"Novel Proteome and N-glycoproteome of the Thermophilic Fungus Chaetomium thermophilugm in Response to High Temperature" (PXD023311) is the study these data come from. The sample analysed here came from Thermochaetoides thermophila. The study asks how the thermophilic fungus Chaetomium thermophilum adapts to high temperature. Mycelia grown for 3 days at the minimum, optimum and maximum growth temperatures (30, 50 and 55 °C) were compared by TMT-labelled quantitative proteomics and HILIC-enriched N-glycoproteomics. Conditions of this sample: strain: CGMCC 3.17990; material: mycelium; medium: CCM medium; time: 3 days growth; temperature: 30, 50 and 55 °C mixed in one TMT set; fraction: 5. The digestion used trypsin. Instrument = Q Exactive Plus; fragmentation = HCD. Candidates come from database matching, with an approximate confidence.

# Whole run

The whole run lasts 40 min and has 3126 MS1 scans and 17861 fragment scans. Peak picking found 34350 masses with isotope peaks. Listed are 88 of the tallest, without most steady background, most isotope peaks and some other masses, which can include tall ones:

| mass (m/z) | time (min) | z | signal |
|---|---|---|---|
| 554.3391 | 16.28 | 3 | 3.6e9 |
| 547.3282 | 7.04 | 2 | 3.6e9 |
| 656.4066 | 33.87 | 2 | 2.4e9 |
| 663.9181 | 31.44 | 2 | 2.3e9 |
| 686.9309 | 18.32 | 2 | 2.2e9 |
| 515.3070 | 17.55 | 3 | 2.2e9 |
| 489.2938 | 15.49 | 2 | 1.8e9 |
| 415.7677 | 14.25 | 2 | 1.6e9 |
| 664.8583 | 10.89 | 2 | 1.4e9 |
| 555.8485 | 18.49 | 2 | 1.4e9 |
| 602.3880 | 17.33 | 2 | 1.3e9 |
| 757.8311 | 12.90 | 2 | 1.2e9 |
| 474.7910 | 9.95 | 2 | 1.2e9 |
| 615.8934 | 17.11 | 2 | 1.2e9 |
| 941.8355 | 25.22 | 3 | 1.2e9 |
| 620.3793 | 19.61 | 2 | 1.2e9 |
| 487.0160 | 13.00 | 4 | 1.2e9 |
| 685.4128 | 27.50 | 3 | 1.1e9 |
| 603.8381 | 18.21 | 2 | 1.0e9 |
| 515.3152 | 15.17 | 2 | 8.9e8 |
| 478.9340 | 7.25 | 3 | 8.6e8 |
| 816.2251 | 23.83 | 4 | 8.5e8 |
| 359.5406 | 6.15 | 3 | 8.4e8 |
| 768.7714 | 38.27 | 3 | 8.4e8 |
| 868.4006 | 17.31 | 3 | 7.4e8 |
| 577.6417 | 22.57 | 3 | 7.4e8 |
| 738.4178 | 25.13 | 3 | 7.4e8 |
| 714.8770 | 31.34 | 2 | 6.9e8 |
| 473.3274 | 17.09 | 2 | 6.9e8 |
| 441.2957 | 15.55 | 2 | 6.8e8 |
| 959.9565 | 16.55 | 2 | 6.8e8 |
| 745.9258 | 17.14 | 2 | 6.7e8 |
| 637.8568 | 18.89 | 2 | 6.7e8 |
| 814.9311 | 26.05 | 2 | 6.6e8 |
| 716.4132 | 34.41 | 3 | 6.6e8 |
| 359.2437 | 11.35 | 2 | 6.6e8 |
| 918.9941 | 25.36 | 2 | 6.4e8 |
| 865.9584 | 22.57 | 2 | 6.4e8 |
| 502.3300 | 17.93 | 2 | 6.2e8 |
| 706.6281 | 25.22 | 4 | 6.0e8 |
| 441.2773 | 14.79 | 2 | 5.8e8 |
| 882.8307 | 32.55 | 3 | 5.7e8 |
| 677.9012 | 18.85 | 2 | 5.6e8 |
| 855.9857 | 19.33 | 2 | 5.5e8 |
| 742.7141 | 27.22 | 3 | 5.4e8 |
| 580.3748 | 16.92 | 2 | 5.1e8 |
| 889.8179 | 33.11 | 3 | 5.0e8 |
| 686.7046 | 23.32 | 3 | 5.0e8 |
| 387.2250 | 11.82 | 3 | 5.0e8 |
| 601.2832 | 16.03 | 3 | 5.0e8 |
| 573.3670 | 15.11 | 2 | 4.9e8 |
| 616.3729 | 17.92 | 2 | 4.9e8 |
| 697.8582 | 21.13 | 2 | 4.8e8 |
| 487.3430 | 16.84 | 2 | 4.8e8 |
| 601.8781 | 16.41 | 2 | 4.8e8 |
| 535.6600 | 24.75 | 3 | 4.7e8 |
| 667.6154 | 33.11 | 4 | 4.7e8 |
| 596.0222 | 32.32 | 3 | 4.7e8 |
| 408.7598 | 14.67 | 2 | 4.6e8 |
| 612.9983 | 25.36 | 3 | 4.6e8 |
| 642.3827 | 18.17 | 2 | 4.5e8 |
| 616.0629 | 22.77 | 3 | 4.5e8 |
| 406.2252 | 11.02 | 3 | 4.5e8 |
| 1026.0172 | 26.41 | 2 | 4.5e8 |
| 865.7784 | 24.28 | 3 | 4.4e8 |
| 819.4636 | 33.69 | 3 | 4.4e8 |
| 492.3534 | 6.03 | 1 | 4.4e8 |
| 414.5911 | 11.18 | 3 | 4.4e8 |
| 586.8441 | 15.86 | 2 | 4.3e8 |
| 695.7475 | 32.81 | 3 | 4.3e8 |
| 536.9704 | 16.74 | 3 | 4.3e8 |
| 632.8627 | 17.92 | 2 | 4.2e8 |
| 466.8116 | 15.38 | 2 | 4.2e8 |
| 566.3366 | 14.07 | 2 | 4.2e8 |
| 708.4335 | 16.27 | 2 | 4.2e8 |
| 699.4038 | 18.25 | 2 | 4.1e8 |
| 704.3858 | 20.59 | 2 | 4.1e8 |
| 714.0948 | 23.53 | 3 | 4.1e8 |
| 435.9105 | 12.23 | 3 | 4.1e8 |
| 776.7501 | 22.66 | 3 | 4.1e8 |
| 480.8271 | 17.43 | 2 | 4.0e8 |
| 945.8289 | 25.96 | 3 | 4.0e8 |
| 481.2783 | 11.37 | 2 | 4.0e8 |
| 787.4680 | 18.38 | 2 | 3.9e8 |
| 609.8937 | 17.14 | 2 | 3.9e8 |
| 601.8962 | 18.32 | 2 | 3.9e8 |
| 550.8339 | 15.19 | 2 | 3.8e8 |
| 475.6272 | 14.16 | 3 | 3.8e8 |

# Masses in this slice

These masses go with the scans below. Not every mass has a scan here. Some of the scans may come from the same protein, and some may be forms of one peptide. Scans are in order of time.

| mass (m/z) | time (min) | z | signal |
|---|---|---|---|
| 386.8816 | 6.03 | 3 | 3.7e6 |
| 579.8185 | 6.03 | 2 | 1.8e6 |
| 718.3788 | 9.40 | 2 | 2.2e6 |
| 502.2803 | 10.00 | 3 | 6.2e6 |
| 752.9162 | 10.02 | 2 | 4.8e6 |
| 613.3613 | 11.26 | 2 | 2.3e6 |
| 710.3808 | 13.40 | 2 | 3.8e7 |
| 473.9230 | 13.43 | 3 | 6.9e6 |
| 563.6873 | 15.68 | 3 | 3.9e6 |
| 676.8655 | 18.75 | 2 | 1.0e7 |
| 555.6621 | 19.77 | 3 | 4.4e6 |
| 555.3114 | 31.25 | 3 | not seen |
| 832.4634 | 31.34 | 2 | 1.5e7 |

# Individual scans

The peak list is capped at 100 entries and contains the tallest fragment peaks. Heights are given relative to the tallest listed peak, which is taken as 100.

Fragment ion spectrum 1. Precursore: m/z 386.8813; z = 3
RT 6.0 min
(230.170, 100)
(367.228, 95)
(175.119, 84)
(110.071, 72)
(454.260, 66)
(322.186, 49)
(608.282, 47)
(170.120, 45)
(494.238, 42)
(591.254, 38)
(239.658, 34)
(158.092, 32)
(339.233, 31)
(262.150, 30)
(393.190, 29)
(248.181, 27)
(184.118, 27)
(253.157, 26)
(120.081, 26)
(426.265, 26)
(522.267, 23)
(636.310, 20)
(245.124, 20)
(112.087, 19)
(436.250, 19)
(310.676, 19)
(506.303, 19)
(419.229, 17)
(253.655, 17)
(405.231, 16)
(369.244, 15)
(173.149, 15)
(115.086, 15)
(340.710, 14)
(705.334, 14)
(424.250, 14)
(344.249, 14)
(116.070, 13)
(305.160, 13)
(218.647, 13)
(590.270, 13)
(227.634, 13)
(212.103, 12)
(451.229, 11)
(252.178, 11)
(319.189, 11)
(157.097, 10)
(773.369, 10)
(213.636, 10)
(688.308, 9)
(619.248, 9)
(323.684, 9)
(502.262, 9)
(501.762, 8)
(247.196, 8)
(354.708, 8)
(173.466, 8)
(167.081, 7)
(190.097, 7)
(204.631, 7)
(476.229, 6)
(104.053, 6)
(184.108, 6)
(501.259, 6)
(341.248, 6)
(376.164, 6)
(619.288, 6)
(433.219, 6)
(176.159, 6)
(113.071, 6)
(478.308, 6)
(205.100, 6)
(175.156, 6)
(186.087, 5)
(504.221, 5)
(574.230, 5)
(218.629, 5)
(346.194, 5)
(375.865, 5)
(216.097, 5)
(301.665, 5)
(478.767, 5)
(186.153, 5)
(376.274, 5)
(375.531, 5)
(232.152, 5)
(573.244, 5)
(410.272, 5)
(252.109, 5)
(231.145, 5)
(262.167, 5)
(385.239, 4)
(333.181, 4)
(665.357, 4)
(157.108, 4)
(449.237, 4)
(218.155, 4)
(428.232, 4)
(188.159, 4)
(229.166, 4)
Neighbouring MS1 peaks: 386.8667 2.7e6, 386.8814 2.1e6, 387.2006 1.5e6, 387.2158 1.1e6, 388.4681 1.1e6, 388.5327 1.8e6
Identified fragments:
- 110.071: imm. H
- 112.087: imm. R-NH3
- 120.081: imm. F
- 157.108: y1-H2O
- 158.092: y1-NH3
- 175.119: y1
- 230.170: intact tag
- 253.655: b2-NH3²⁺
- 262.167: b2²⁺
- 305.160: y2-NH3
- 310.676: b3-NH3²⁺
- 319.189: b3²⁺
- 322.186: y2
- 346.194: b4-NH3²⁺
- 354.708: b4²⁺
- 419.229: b5²⁺
- 433.219: y3-H2O
- 451.229: y3
- 506.303: b2-NH3
- 522.267: y4
- 619.288: y5-NH3
- 636.310: y5
- 773.369: y6
Leading candidate: [TMT6plex]-RHNAEFR
P(correct): 99%
Not ruled out: none
From: Mitochondrial import receptor subunit TOM20 (CTHT_0034620, G0S6E4, Chaetomium thermophilum)
Another precursor seems to contribute: [TMT6plex]-HSPNTMSR/3 at m/z 386.87, with y2 262.150, y3 393.190, b2 454.260, y4 494.238, y5 608.282, b4 665.357, y6 705.334

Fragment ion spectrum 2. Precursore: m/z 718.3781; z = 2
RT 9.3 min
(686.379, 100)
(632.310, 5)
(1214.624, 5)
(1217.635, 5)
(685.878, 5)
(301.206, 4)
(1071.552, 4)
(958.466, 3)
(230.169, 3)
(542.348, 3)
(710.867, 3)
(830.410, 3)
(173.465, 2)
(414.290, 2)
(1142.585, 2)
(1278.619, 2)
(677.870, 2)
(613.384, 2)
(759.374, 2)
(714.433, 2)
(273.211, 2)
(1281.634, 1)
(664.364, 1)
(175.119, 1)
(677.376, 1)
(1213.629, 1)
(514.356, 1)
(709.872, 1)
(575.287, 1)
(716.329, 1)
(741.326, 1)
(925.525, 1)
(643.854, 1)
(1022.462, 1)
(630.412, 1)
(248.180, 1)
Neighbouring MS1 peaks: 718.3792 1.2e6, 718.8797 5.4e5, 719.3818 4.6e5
Identified fragments:
- 175.119: y1
- 230.169: intact tag
- 273.211: a1
- 301.206: b1
- 414.290: b2
- 514.356: a3
- 542.348: b3
- 575.287: y6
- 613.384: b4
- 686.379: precursor-CH4SO²⁺
- 714.433: b5
- 759.374: y8-CH4SO
- 830.410: y9-CH4SO
- 925.525: b8-CH4SO
- 958.466: y10-CH4SO
- 1022.462: y10
- 1071.552: y11-CH4SO
Leading candidate: [TMT6plex]-ALQATM[Oxidation]GAQGSR
P(correct): 90%
Not ruled out: none
From: Putative ubiquitin binding protein (CTHT_0004050, G0RZS8, Chaetomium thermophilum)

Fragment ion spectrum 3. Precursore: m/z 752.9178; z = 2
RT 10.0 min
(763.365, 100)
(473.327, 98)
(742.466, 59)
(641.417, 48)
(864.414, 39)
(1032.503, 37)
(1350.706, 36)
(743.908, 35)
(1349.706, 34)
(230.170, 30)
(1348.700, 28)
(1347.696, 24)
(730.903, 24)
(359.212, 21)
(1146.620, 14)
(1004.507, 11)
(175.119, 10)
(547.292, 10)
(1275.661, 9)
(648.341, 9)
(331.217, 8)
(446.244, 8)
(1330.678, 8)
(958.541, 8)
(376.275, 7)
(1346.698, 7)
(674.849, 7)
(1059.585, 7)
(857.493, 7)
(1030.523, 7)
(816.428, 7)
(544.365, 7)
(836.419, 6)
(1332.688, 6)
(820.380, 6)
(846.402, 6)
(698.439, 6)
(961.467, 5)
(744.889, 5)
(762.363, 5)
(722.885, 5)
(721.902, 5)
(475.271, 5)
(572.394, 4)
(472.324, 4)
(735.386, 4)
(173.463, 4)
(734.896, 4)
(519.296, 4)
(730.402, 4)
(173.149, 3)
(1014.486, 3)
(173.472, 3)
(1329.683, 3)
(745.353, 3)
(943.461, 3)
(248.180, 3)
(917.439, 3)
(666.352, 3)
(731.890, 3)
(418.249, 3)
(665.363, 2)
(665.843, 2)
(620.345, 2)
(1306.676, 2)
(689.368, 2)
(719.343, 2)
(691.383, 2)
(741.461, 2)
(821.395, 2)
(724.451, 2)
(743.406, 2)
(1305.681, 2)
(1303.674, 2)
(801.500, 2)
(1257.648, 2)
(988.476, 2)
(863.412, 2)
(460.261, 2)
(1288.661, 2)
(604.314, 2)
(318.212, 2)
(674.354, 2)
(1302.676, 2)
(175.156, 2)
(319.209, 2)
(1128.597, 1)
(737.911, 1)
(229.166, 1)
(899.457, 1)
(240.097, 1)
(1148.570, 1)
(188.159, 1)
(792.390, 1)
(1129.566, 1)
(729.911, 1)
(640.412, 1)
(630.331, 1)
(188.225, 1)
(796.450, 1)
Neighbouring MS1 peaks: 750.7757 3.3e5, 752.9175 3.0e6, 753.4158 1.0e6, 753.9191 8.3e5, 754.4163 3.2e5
Identified fragments:
- 230.170: intact tag
- 331.217: a1
- 359.212: b1
- 376.275: y1
- 418.249: a2
- 446.244: b2
- 473.327: y2
- 519.296: a3
- 544.365: y3
- 547.292: b3
- 620.345: a4
- 630.331: b4-H2O
- 641.417: y4
- 648.341: b4
- 724.451: y5-H2O
- 742.466: y5
- 743.908: precursor-H2O²⁺
- 745.353: b5-H2O
- 763.365: b5
- 836.419: a6
- 846.402: b6-H2O
- 857.493: y6
- 864.414: b6
- 943.461: b7-H2O
- 958.541: y7
- 961.467: b7
- 1004.507: a8
- 1014.486: b8-H2O
- 1032.503: b8
- 1059.585: y8
- 1146.620: y9
Leading candidate: [TMT6plex]-ESTTDTPAPK[TMT6plex]
P(correct): 99%
Not ruled out: none
From: Meiotically up-regulated protein Msb1/Mug8 domain-containing protein (CTHT_0057410, G0SCJ0, Chaetomium thermophilum)
Another precursor seems to contribute: [TMT6plex]-TEQIDVDSGRR/2 at m/z 752.90, with y1 175.119, b2 460.261, y4 475.271, y6 689.368, b5 816.428, b7 1030.523, b10 1330.678

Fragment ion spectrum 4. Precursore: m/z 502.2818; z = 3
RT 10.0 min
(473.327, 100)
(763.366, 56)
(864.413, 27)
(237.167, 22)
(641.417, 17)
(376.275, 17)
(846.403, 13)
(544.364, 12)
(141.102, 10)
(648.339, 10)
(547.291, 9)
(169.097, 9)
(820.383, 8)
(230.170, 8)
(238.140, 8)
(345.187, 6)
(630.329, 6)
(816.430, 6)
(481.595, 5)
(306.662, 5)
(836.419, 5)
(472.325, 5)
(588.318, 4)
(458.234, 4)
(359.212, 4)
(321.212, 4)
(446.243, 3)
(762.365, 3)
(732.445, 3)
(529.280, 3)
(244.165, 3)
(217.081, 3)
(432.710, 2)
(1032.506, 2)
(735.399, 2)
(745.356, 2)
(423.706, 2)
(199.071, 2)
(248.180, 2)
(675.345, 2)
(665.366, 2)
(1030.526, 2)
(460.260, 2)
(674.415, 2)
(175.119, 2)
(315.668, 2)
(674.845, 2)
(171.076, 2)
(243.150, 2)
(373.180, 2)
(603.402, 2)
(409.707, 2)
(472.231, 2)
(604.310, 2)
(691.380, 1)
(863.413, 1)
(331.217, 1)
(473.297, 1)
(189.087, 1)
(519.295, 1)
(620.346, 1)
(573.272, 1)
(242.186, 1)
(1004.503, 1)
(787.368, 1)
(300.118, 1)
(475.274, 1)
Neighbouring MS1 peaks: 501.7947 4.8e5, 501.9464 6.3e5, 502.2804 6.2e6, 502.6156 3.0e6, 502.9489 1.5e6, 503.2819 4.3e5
Same neutral mass as scan 3, in a different charge state and at about the same time. Shared peaks include that scan's b4, b5, b6, b8, y1, y2, y3 and y4.
Identified fragments:
- 141.102: int(PA-CO)
- 169.097: int(PA)
- 171.076: int(ST-H2O)
- 189.087: int(ST)
- 199.071: int(TD-H2O)
- 217.081: int(TD)
- 230.170: intact tag
- 237.167: y2²⁺
- 321.212: y4²⁺
- 331.217: a1
- 359.212: b1
- 376.275: y1
- 446.243: b2
- 473.327: y2
- 519.295: a3
- 529.280: b3-H2O
- 544.364: y3
- 547.291: b3
- 620.346: a4
- 630.329: b4-H2O
- 641.417: y4
- 648.339: b4
- 745.356: b5-H2O
- 763.366: b5
- 836.419: a6
- 846.403: b6-H2O
- 864.413: b6
- 1004.503: a8
- 1032.506: b8
Leading candidate: [TMT6plex]-ESTTDTPAPK[TMT6plex]
P(correct): 90%
Not ruled out: none
From: Meiotically up-regulated protein Msb1/Mug8 domain-containing protein (CTHT_0057410, G0SCJ0, Chaetomium thermophilum)
Another precursor seems to contribute: [TMT6plex]-TEQIDVDSGRR/3 at m/z 502.27, with y1 175.119, b2 460.260, y4 475.274, b3 588.318, b5 816.430, b7 1030.526

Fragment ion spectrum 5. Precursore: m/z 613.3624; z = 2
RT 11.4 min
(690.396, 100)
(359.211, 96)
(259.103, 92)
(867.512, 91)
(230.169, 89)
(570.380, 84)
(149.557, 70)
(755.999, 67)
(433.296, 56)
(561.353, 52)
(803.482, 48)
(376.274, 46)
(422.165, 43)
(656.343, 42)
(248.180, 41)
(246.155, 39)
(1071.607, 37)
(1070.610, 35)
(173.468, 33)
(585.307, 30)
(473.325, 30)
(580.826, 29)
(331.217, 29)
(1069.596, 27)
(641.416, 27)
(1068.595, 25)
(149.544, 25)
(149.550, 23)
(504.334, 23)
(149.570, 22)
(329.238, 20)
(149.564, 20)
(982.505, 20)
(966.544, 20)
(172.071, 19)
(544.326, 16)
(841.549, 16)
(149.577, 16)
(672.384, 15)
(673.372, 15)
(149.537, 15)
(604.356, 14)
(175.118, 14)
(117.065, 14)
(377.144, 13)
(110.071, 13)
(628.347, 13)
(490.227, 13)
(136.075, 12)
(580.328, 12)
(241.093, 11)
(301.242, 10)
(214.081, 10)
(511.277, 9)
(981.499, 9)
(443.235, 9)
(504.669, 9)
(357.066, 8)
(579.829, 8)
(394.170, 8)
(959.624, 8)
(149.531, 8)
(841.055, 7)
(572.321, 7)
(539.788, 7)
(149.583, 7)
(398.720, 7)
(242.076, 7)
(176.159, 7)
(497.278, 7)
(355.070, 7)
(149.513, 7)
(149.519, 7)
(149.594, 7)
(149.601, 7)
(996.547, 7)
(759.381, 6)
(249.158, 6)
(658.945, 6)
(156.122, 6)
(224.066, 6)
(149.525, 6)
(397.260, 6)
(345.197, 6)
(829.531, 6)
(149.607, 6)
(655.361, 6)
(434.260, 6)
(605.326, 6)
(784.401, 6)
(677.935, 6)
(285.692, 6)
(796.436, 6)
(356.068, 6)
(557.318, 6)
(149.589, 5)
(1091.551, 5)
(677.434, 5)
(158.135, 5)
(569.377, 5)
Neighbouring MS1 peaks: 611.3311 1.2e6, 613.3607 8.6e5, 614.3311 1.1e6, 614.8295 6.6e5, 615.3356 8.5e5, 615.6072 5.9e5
Identified fragments:
- 230.169: intact tag
- 331.217: a1
- 359.211: b1
- 376.274: y1
- 434.260: y6²⁺
- 473.325: y2
- 570.380: y3
- 585.307: b3
- 604.356: precursor-H2O²⁺
- 628.347: a4
- 641.416: y4
- 656.343: b4
- 867.512: y6
Leading candidate: [TMT6plex]-EPEAPPK[TMT6plex]
P(correct): 55%
Not ruled out: none of these 45%
From: Meiotically up-regulated protein Msb1/Mug8 domain-containing protein (CTHT_0057410, G0SCJ0, Chaetomium thermophilum), if the peptide is right

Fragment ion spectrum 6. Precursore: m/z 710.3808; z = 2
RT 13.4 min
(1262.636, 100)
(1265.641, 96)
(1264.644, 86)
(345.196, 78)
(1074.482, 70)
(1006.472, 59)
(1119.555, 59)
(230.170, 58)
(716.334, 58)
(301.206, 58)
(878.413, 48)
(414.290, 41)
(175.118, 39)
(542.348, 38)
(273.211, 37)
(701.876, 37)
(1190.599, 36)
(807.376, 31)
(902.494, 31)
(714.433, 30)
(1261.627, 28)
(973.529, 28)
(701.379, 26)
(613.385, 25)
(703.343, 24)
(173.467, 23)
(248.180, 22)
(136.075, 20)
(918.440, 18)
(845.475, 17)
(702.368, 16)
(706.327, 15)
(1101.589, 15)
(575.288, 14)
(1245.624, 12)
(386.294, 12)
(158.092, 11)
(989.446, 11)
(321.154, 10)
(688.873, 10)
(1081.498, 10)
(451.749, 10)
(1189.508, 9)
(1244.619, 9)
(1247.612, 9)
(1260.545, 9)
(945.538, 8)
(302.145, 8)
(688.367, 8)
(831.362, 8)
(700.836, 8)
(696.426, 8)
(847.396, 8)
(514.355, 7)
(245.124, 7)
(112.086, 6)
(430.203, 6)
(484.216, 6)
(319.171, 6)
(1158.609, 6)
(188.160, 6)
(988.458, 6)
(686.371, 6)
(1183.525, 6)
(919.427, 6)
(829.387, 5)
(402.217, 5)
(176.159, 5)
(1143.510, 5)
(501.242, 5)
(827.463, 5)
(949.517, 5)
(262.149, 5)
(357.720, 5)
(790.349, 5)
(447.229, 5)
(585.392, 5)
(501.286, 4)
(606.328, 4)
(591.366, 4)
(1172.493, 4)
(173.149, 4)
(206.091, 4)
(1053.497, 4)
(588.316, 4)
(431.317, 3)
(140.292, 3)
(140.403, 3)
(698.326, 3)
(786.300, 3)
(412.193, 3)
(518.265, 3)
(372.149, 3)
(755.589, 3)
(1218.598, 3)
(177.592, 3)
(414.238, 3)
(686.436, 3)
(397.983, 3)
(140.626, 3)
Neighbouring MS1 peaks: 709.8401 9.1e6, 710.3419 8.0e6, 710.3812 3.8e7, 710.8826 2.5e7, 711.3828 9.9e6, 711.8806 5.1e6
Against scan 2, this peptide measures about 15.99 Da lighter. Recurring here: that scan's b1, b2, b3, b4, b5, y1 and y6. Shifted by that mass: scan 2's y10 to 1006.472.
Identified fragments:
- 112.086: imm. R-NH3
- 158.092: y1-NH3
- 175.118: y1
- 230.170: intact tag
- 245.124: y2-NH3
- 262.149: y2
- 273.211: a1
- 301.206: b1
- 302.145: y3-NH3
- 319.171: y3
- 386.294: a2
- 414.290: b2
- 430.203: y4-NH3
- 447.229: y4
- 501.242: y5-NH3
- 514.355: a3
- 518.265: y5
- 542.348: b3
- 575.288: y6
- 585.392: a4
- 613.385: b4
- 686.436: a5
- 696.426: b5-H2O
- 701.379: precursor-H2O²⁺
- 701.876: precursor-H2O²⁺ isotope
- 706.327: y7
- 714.433: b5
- 790.349: y8-NH3
- 807.376: y8
- 827.463: b6-H2O
- 845.475: b6
- 878.413: y9
- 902.494: b7
- 945.538: a8
- 973.529: b8
- 988.458: y10-H2O
- 989.446: y10-NH3
- 1006.472: y10
- 1101.589: b9
- 1119.555: y11
- 1158.609: b10
Leading candidate: [TMT6plex]-ALQATMGAQGSR
P(correct): 99%
Not ruled out: none
From: Putative ubiquitin binding protein (CTHT_0004050, G0RZS8, Chaetomium thermophilum)

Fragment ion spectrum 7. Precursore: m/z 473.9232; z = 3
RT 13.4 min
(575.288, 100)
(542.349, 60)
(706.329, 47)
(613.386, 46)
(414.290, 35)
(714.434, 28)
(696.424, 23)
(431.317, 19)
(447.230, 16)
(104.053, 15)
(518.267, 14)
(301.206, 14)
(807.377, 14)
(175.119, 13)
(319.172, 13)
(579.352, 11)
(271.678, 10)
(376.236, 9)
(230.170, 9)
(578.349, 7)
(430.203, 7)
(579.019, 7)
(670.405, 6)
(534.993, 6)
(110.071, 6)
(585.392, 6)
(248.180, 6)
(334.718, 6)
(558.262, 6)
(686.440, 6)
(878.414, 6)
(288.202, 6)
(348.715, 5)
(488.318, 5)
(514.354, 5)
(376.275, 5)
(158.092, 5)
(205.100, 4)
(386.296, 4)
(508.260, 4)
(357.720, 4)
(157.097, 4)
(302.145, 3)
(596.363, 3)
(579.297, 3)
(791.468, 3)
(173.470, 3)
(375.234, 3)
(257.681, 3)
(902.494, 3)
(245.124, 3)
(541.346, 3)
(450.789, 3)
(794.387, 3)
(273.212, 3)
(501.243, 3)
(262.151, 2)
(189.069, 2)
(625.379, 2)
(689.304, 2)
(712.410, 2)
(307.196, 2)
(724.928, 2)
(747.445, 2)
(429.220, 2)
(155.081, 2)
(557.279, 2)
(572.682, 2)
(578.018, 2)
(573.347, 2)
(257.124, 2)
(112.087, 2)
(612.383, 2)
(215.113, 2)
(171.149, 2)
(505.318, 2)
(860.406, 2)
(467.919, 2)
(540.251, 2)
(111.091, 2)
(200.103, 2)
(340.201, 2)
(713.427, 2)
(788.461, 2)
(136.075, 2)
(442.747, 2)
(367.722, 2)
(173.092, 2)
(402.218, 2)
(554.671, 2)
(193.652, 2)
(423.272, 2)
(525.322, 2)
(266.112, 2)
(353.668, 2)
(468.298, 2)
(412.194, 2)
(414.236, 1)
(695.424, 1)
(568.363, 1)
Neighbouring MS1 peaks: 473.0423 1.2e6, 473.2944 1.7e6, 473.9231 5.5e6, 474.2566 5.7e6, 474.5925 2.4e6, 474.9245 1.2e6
Same neutral mass as scan 6, at another charge and at about the same time. Shared peaks include that scan's y2, y3, y4, y5, y6, y7, y8 and y9.
Identified fragments:
- 104.053: imm. M
- 112.087: imm. R-NH3
- 155.081: int(AT-H2O)
- 158.092: y1-NH3
- 173.092: int(AT)
- 175.119: y1
- 189.069: int(MG)
- 200.103: int(QA)
- 215.113: y4-H2O²⁺
- 230.170: intact tag
- 245.124: y2-NH3
- 257.124: int(GAQ)
- 262.151: y2
- 273.212: a1
- 301.206: b1
- 302.145: y3-NH3
- 319.172: y3
- 353.668: y7²⁺
- 386.296: a2
- 414.236: int(LQAT)
- 414.290: b2
- 429.220: y4-H2O
- 430.203: y4-NH3
- 447.230: y4
- 467.919: precursor-H2O³⁺
- 501.243: y5-NH3
- 514.354: a3
- 518.267: y5
- 525.322: b3-NH3
- 542.349: b3
- 557.279: y6-H2O
- 558.262: y6-NH3
- 575.288: y6
- 585.392: a4
- 596.363: b4-NH3
- 613.386: b4
- 686.440: a5
- 689.304: y7-NH3
- 696.424: b5-H2O
- 706.329: y7
- 714.434: b5
- 807.377: y8
- 860.406: y9-H2O
- 878.414: y9
- 902.494: b7
Leading candidate: [TMT6plex]-ALQATMGAQGSR
P(correct): 99%
Not ruled out: none
From: Putative ubiquitin binding protein (CTHT_0004050, G0RZS8, Chaetomium thermophilum)

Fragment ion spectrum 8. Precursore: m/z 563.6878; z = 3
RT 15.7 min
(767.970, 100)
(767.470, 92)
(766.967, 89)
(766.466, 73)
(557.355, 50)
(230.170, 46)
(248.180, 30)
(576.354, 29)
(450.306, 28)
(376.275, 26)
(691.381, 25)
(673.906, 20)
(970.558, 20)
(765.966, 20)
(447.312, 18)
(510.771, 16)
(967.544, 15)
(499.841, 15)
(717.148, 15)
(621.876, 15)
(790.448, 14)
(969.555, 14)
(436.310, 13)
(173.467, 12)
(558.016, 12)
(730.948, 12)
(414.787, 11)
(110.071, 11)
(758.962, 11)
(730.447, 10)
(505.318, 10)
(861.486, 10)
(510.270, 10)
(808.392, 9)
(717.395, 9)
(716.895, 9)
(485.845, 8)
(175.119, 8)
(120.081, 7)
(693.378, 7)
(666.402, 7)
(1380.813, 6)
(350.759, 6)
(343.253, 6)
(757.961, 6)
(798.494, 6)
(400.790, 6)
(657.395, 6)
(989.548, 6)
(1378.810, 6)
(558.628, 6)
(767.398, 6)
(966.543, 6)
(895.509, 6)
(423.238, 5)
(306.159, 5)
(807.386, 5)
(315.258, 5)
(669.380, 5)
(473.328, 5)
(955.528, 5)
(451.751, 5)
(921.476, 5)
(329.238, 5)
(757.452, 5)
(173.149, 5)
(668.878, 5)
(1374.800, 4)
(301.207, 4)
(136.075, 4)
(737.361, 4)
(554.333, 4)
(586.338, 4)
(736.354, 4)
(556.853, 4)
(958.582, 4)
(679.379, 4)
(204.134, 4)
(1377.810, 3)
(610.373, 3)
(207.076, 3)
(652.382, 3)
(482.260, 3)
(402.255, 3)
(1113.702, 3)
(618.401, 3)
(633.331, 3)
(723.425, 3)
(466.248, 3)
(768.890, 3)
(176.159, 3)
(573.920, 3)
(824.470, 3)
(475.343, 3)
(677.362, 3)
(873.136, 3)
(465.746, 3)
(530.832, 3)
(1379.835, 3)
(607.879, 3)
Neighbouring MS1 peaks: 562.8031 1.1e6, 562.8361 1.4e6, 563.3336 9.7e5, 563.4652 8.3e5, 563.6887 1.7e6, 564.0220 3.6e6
Identified fragments:
- 230.170: intact tag
- 315.258: a1
- 343.253: b1
- 350.759: b2²⁺
- 376.275: y1
- 414.787: b3²⁺
- 447.312: y2
- 450.306: b4²⁺
- 499.841: b5²⁺
- 557.355: b6²⁺
- 558.016: precursor-NH3³⁺
- 576.354: y3
- 621.876: b7²⁺
- 657.395: b8²⁺
- 673.906: y8²⁺
- 691.381: y4
- 790.448: y5
- 861.486: y6
- 989.548: y7
- 1113.702: b6
Leading candidate: [TMT6plex]-IK[TMT6plex]QAVDEAK[TMT6plex]
P(correct): 99%
Not ruled out: none
From: Mitochondrial import receptor subunit TOM20 (CTHT_0034620, G0S6E4, Chaetomium thermophilum)

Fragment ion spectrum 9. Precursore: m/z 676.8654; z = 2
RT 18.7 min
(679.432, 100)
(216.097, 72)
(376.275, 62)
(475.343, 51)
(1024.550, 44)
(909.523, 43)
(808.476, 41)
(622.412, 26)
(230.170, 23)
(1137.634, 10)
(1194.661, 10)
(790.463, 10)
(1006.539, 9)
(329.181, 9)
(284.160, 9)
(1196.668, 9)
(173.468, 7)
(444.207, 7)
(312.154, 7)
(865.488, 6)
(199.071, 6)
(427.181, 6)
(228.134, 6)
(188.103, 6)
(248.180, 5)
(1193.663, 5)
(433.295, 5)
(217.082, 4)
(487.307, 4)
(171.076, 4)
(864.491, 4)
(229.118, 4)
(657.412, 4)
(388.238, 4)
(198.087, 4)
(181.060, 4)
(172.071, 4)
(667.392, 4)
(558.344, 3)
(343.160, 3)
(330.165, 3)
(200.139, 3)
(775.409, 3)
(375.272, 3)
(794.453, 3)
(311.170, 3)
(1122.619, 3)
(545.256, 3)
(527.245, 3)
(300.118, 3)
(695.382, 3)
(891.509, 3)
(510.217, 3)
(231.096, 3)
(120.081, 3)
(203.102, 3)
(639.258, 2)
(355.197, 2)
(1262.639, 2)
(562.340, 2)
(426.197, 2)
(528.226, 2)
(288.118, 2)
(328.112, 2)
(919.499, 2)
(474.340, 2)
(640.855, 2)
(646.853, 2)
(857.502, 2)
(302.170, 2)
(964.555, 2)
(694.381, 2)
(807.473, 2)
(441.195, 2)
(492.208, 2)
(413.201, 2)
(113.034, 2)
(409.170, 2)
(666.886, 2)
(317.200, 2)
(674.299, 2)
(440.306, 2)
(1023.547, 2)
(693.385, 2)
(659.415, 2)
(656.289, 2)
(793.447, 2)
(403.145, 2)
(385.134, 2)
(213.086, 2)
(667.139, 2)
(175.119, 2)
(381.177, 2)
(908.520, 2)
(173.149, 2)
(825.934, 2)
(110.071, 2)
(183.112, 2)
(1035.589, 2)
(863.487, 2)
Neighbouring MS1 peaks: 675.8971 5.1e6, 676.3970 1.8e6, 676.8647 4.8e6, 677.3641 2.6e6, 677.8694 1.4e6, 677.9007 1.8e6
Identified fragments:
- 120.081: imm. F
- 188.103: a2
- 198.087: b2-H2O
- 199.071: b2-NH3
- 200.139: int(NL-CO)
- 203.102: int(TE-CO)
- 213.086: int(TE-H2O)
- 216.097: b2
- 217.082: int(DT)
- 228.134: int(NL)
- 229.118: int(LD)
- 230.170: intact tag
- 231.096: int(TE)
- 288.118: int(TEG)
- 311.170: b3-H2O
- 312.154: b3-NH3
- 329.181: b3
- 330.165: int(LDT)
- 343.160: int(NLD)
- 376.275: y1
- 403.145: int(DTEG)
- 426.197: b4-H2O
- 427.181: b4-NH3
- 444.207: b4
- 475.343: y2
- 527.245: b5-H2O
- 528.226: b5-NH3
- 545.256: b5
- 622.412: y3
- 656.289: b6-H2O
- 674.299: b6
- 679.432: y4
- 790.463: y5-H2O
- 808.476: y5
- 891.509: y6-H2O
- 909.523: y6
- 1006.539: y7-H2O
- 1024.550: y7
- 1137.634: y8
Leading candidate: TNLDTEGFVK[TMT6plex]
P(correct): 99%
Not ruled out: none
From: Dihydrolipoamide dehydrogenase (CTHT_0048590, G0SB20, Chaetomium thermophilum)

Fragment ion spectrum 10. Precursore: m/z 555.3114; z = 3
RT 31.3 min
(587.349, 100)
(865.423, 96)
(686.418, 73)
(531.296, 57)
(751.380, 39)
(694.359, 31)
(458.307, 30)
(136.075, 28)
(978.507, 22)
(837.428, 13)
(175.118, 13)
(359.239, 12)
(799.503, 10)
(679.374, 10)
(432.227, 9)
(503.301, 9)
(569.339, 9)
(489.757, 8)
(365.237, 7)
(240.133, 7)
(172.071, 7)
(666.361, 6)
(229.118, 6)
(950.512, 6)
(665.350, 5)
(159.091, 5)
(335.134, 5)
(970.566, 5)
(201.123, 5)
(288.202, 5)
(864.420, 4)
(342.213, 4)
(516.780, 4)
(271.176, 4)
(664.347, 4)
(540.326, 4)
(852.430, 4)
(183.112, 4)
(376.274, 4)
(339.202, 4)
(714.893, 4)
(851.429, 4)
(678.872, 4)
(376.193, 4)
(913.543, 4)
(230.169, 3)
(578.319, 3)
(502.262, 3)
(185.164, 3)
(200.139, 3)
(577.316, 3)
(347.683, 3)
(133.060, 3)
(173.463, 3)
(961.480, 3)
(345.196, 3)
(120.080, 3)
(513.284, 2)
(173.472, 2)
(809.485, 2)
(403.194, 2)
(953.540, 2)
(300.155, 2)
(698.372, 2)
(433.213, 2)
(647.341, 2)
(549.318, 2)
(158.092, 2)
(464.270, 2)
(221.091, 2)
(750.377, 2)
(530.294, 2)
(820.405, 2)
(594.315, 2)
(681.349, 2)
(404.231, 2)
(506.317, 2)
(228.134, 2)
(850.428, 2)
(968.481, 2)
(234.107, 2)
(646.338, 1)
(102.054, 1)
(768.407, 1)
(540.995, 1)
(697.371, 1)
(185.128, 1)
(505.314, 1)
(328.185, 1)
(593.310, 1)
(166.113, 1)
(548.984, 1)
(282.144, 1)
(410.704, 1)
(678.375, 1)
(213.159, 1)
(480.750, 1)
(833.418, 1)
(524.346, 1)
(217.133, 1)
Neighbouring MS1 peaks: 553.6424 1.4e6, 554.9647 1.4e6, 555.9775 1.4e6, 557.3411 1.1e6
Identified fragments:
- 102.054: imm. E
- 136.075: imm. Y
- 158.092: y1-NH3
- 172.071: int(GN)
- 175.118: y1
- 185.128: int(AL)
- 185.164: int(LV-CO)
- 200.139: int(NL-CO)
- 201.123: int(VE-CO)
- 213.159: int(LV)
- 221.091: int(YG)
- 228.134: int(NL)
- 229.118: int(VE)
- 230.169: intact tag
- 271.176: y2-NH3
- 282.144: int(EVA-H2O)
- 288.202: y2
- 300.155: int(EVA)
- 328.185: int(VEV)
- 335.134: int(YGN)
- 342.213: y3-NH3
- 345.196: b1
- 359.239: y3
- 404.231: a2
- 432.227: b2
- 458.307: y4
- 503.301: a3
- 513.284: b3-H2O
- 531.296: b3
- 569.339: y5-H2O
- 587.349: y5
- 666.361: a4
- 686.418: y6
- 694.359: b4
- 751.380: b5
- 799.503: y7
- 837.428: a6
- 865.423: b6
- 913.543: y8
- 950.512: a7
- 953.540: y9-NH3
- 961.480: b7-NH3
- 970.566: y9
- 978.507: b7
Leading candidate: [TMT6plex]-DSVYGNLVEVALR
P(correct): 99%
Not ruled out: none
From: Putative ubiquitin binding protein (CTHT_0004050, G0RZS8, Chaetomium thermophilum)

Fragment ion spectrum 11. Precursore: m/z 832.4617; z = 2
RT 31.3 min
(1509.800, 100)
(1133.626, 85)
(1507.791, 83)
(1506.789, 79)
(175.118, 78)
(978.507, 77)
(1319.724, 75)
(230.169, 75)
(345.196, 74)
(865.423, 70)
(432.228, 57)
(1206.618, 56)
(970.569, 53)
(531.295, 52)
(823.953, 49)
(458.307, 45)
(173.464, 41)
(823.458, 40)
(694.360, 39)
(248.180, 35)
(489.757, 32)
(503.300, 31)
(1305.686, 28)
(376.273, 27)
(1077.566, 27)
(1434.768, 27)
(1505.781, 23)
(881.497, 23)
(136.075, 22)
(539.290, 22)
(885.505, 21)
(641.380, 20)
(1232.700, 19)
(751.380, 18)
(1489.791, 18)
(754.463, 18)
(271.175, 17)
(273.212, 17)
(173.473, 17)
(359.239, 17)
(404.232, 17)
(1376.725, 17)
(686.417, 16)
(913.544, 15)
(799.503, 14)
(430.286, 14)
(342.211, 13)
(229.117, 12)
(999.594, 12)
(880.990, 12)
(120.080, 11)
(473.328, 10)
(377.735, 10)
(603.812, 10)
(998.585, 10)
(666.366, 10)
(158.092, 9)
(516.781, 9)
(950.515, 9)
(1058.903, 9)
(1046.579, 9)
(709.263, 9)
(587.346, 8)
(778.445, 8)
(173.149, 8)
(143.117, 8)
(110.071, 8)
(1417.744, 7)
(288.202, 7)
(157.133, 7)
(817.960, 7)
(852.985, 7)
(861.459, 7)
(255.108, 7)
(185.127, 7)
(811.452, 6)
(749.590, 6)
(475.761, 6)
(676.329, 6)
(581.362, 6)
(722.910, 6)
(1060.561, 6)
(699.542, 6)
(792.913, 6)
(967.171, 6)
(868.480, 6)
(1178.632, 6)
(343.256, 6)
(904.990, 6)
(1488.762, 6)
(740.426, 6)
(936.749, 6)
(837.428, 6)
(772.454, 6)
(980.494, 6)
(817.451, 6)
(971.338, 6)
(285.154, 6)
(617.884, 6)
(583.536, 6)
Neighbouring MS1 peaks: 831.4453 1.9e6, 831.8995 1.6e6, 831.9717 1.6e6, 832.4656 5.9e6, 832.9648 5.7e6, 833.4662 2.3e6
Same neutral mass as scan 10, in a different charge state and at about the same time. Recurring here: that scan's y2, y3, y4, y5, y6, y7, y8 and y9.
Identified fragments:
- 136.075: imm. Y
- 157.133: int(AL-CO)
- 158.092: y1-NH3
- 175.118: y1
- 185.127: int(AL)
- 229.117: int(VE)
- 230.169: intact tag
- 271.175: y2-NH3
- 285.154: int(GNL)
- 288.202: y2
- 342.211: y3-NH3
- 345.196: b1
- 359.239: y3
- 404.232: a2
- 432.228: b2
- 458.307: y4
- 503.300: a3
- 531.295: b3
- 587.346: y5
- 666.366: a4
- 686.417: y6
- 694.360: b4
- 751.380: b5
- 799.503: y7
- 823.458: precursor-H2O²⁺
- 823.953: precursor-NH3²⁺
- 837.428: a6
- 865.423: b6
- 913.544: y8
- 950.515: a7
- 970.569: y9
- 978.507: b7
- 1077.566: b8
- 1133.626: y10
- 1206.618: b9
- 1232.700: y11
- 1305.686: b10
- 1319.724: y12
- 1376.725: b11
Leading candidate: [TMT6plex]-DSVYGNLVEVALR
P(correct): 99%
Not ruled out: none
From: Putative ubiquitin binding protein (CTHT_0004050, G0RZS8, Chaetomium thermophilum)

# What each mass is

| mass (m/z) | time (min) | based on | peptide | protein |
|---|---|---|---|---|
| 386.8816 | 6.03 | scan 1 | [TMT6plex]-RHNAEFR | Mitochondrial import receptor subunit TOM20 (G0S6E4) |
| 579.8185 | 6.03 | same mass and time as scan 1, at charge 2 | [TMT6plex]-RHNAEFR | Mitochondrial import receptor subunit TOM20 (G0S6E4) |
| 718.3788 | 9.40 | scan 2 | [TMT6plex]-ALQATM[Oxidation]GAQGSR | Putative ubiquitin binding protein (G0RZS8) |
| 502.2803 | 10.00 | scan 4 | [TMT6plex]-ESTTDTPAPK[TMT6plex] | Meiotically up-regulated protein Msb1/Mug8 domain-containing protein (G0SCJ0) |
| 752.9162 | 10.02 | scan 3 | [TMT6plex]-ESTTDTPAPK[TMT6plex] | Meiotically up-regulated protein Msb1/Mug8 domain-containing protein (G0SCJ0) |
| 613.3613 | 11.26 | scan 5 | [TMT6plex]-EPEAPPK[TMT6plex] (uncertain) | Meiotically up-regulated protein Msb1/Mug8 domain-containing protein (G0SCJ0), if the peptide is right |
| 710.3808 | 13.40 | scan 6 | [TMT6plex]-ALQATMGAQGSR | Putative ubiquitin binding protein (G0RZS8) |
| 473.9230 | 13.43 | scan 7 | [TMT6plex]-ALQATMGAQGSR | Putative ubiquitin binding protein (G0RZS8) |
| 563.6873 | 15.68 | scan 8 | [TMT6plex]-IK[TMT6plex]QAVDEAK[TMT6plex] | Mitochondrial import receptor subunit TOM20 (G0S6E4) |
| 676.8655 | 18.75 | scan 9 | TNLDTEGFVK[TMT6plex] | CTHT_0048590 |
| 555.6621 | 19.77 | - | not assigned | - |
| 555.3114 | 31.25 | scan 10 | [TMT6plex]-DSVYGNLVEVALR | Putative ubiquitin binding protein (G0RZS8) |
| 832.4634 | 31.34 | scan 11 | [TMT6plex]-DSVYGNLVEVALR | Putative ubiquitin binding protein (G0RZS8) |

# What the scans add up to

- Scans 1 and 8: 2 peptides of Mitochondrial import receptor subunit TOM20 (CTHT_0034620, G0S6E4, Chaetomium thermophilum). These scans cover residues 34-40 and 69-77 of its 185 residues.
- Scans 2, 6, 7, 10 and 11: 2 peptides of Putative ubiquitin binding protein (CTHT_0004050, G0RZS8, Chaetomium thermophilum). These scans cover residues 547-558 and 605-617 of its 803 residues.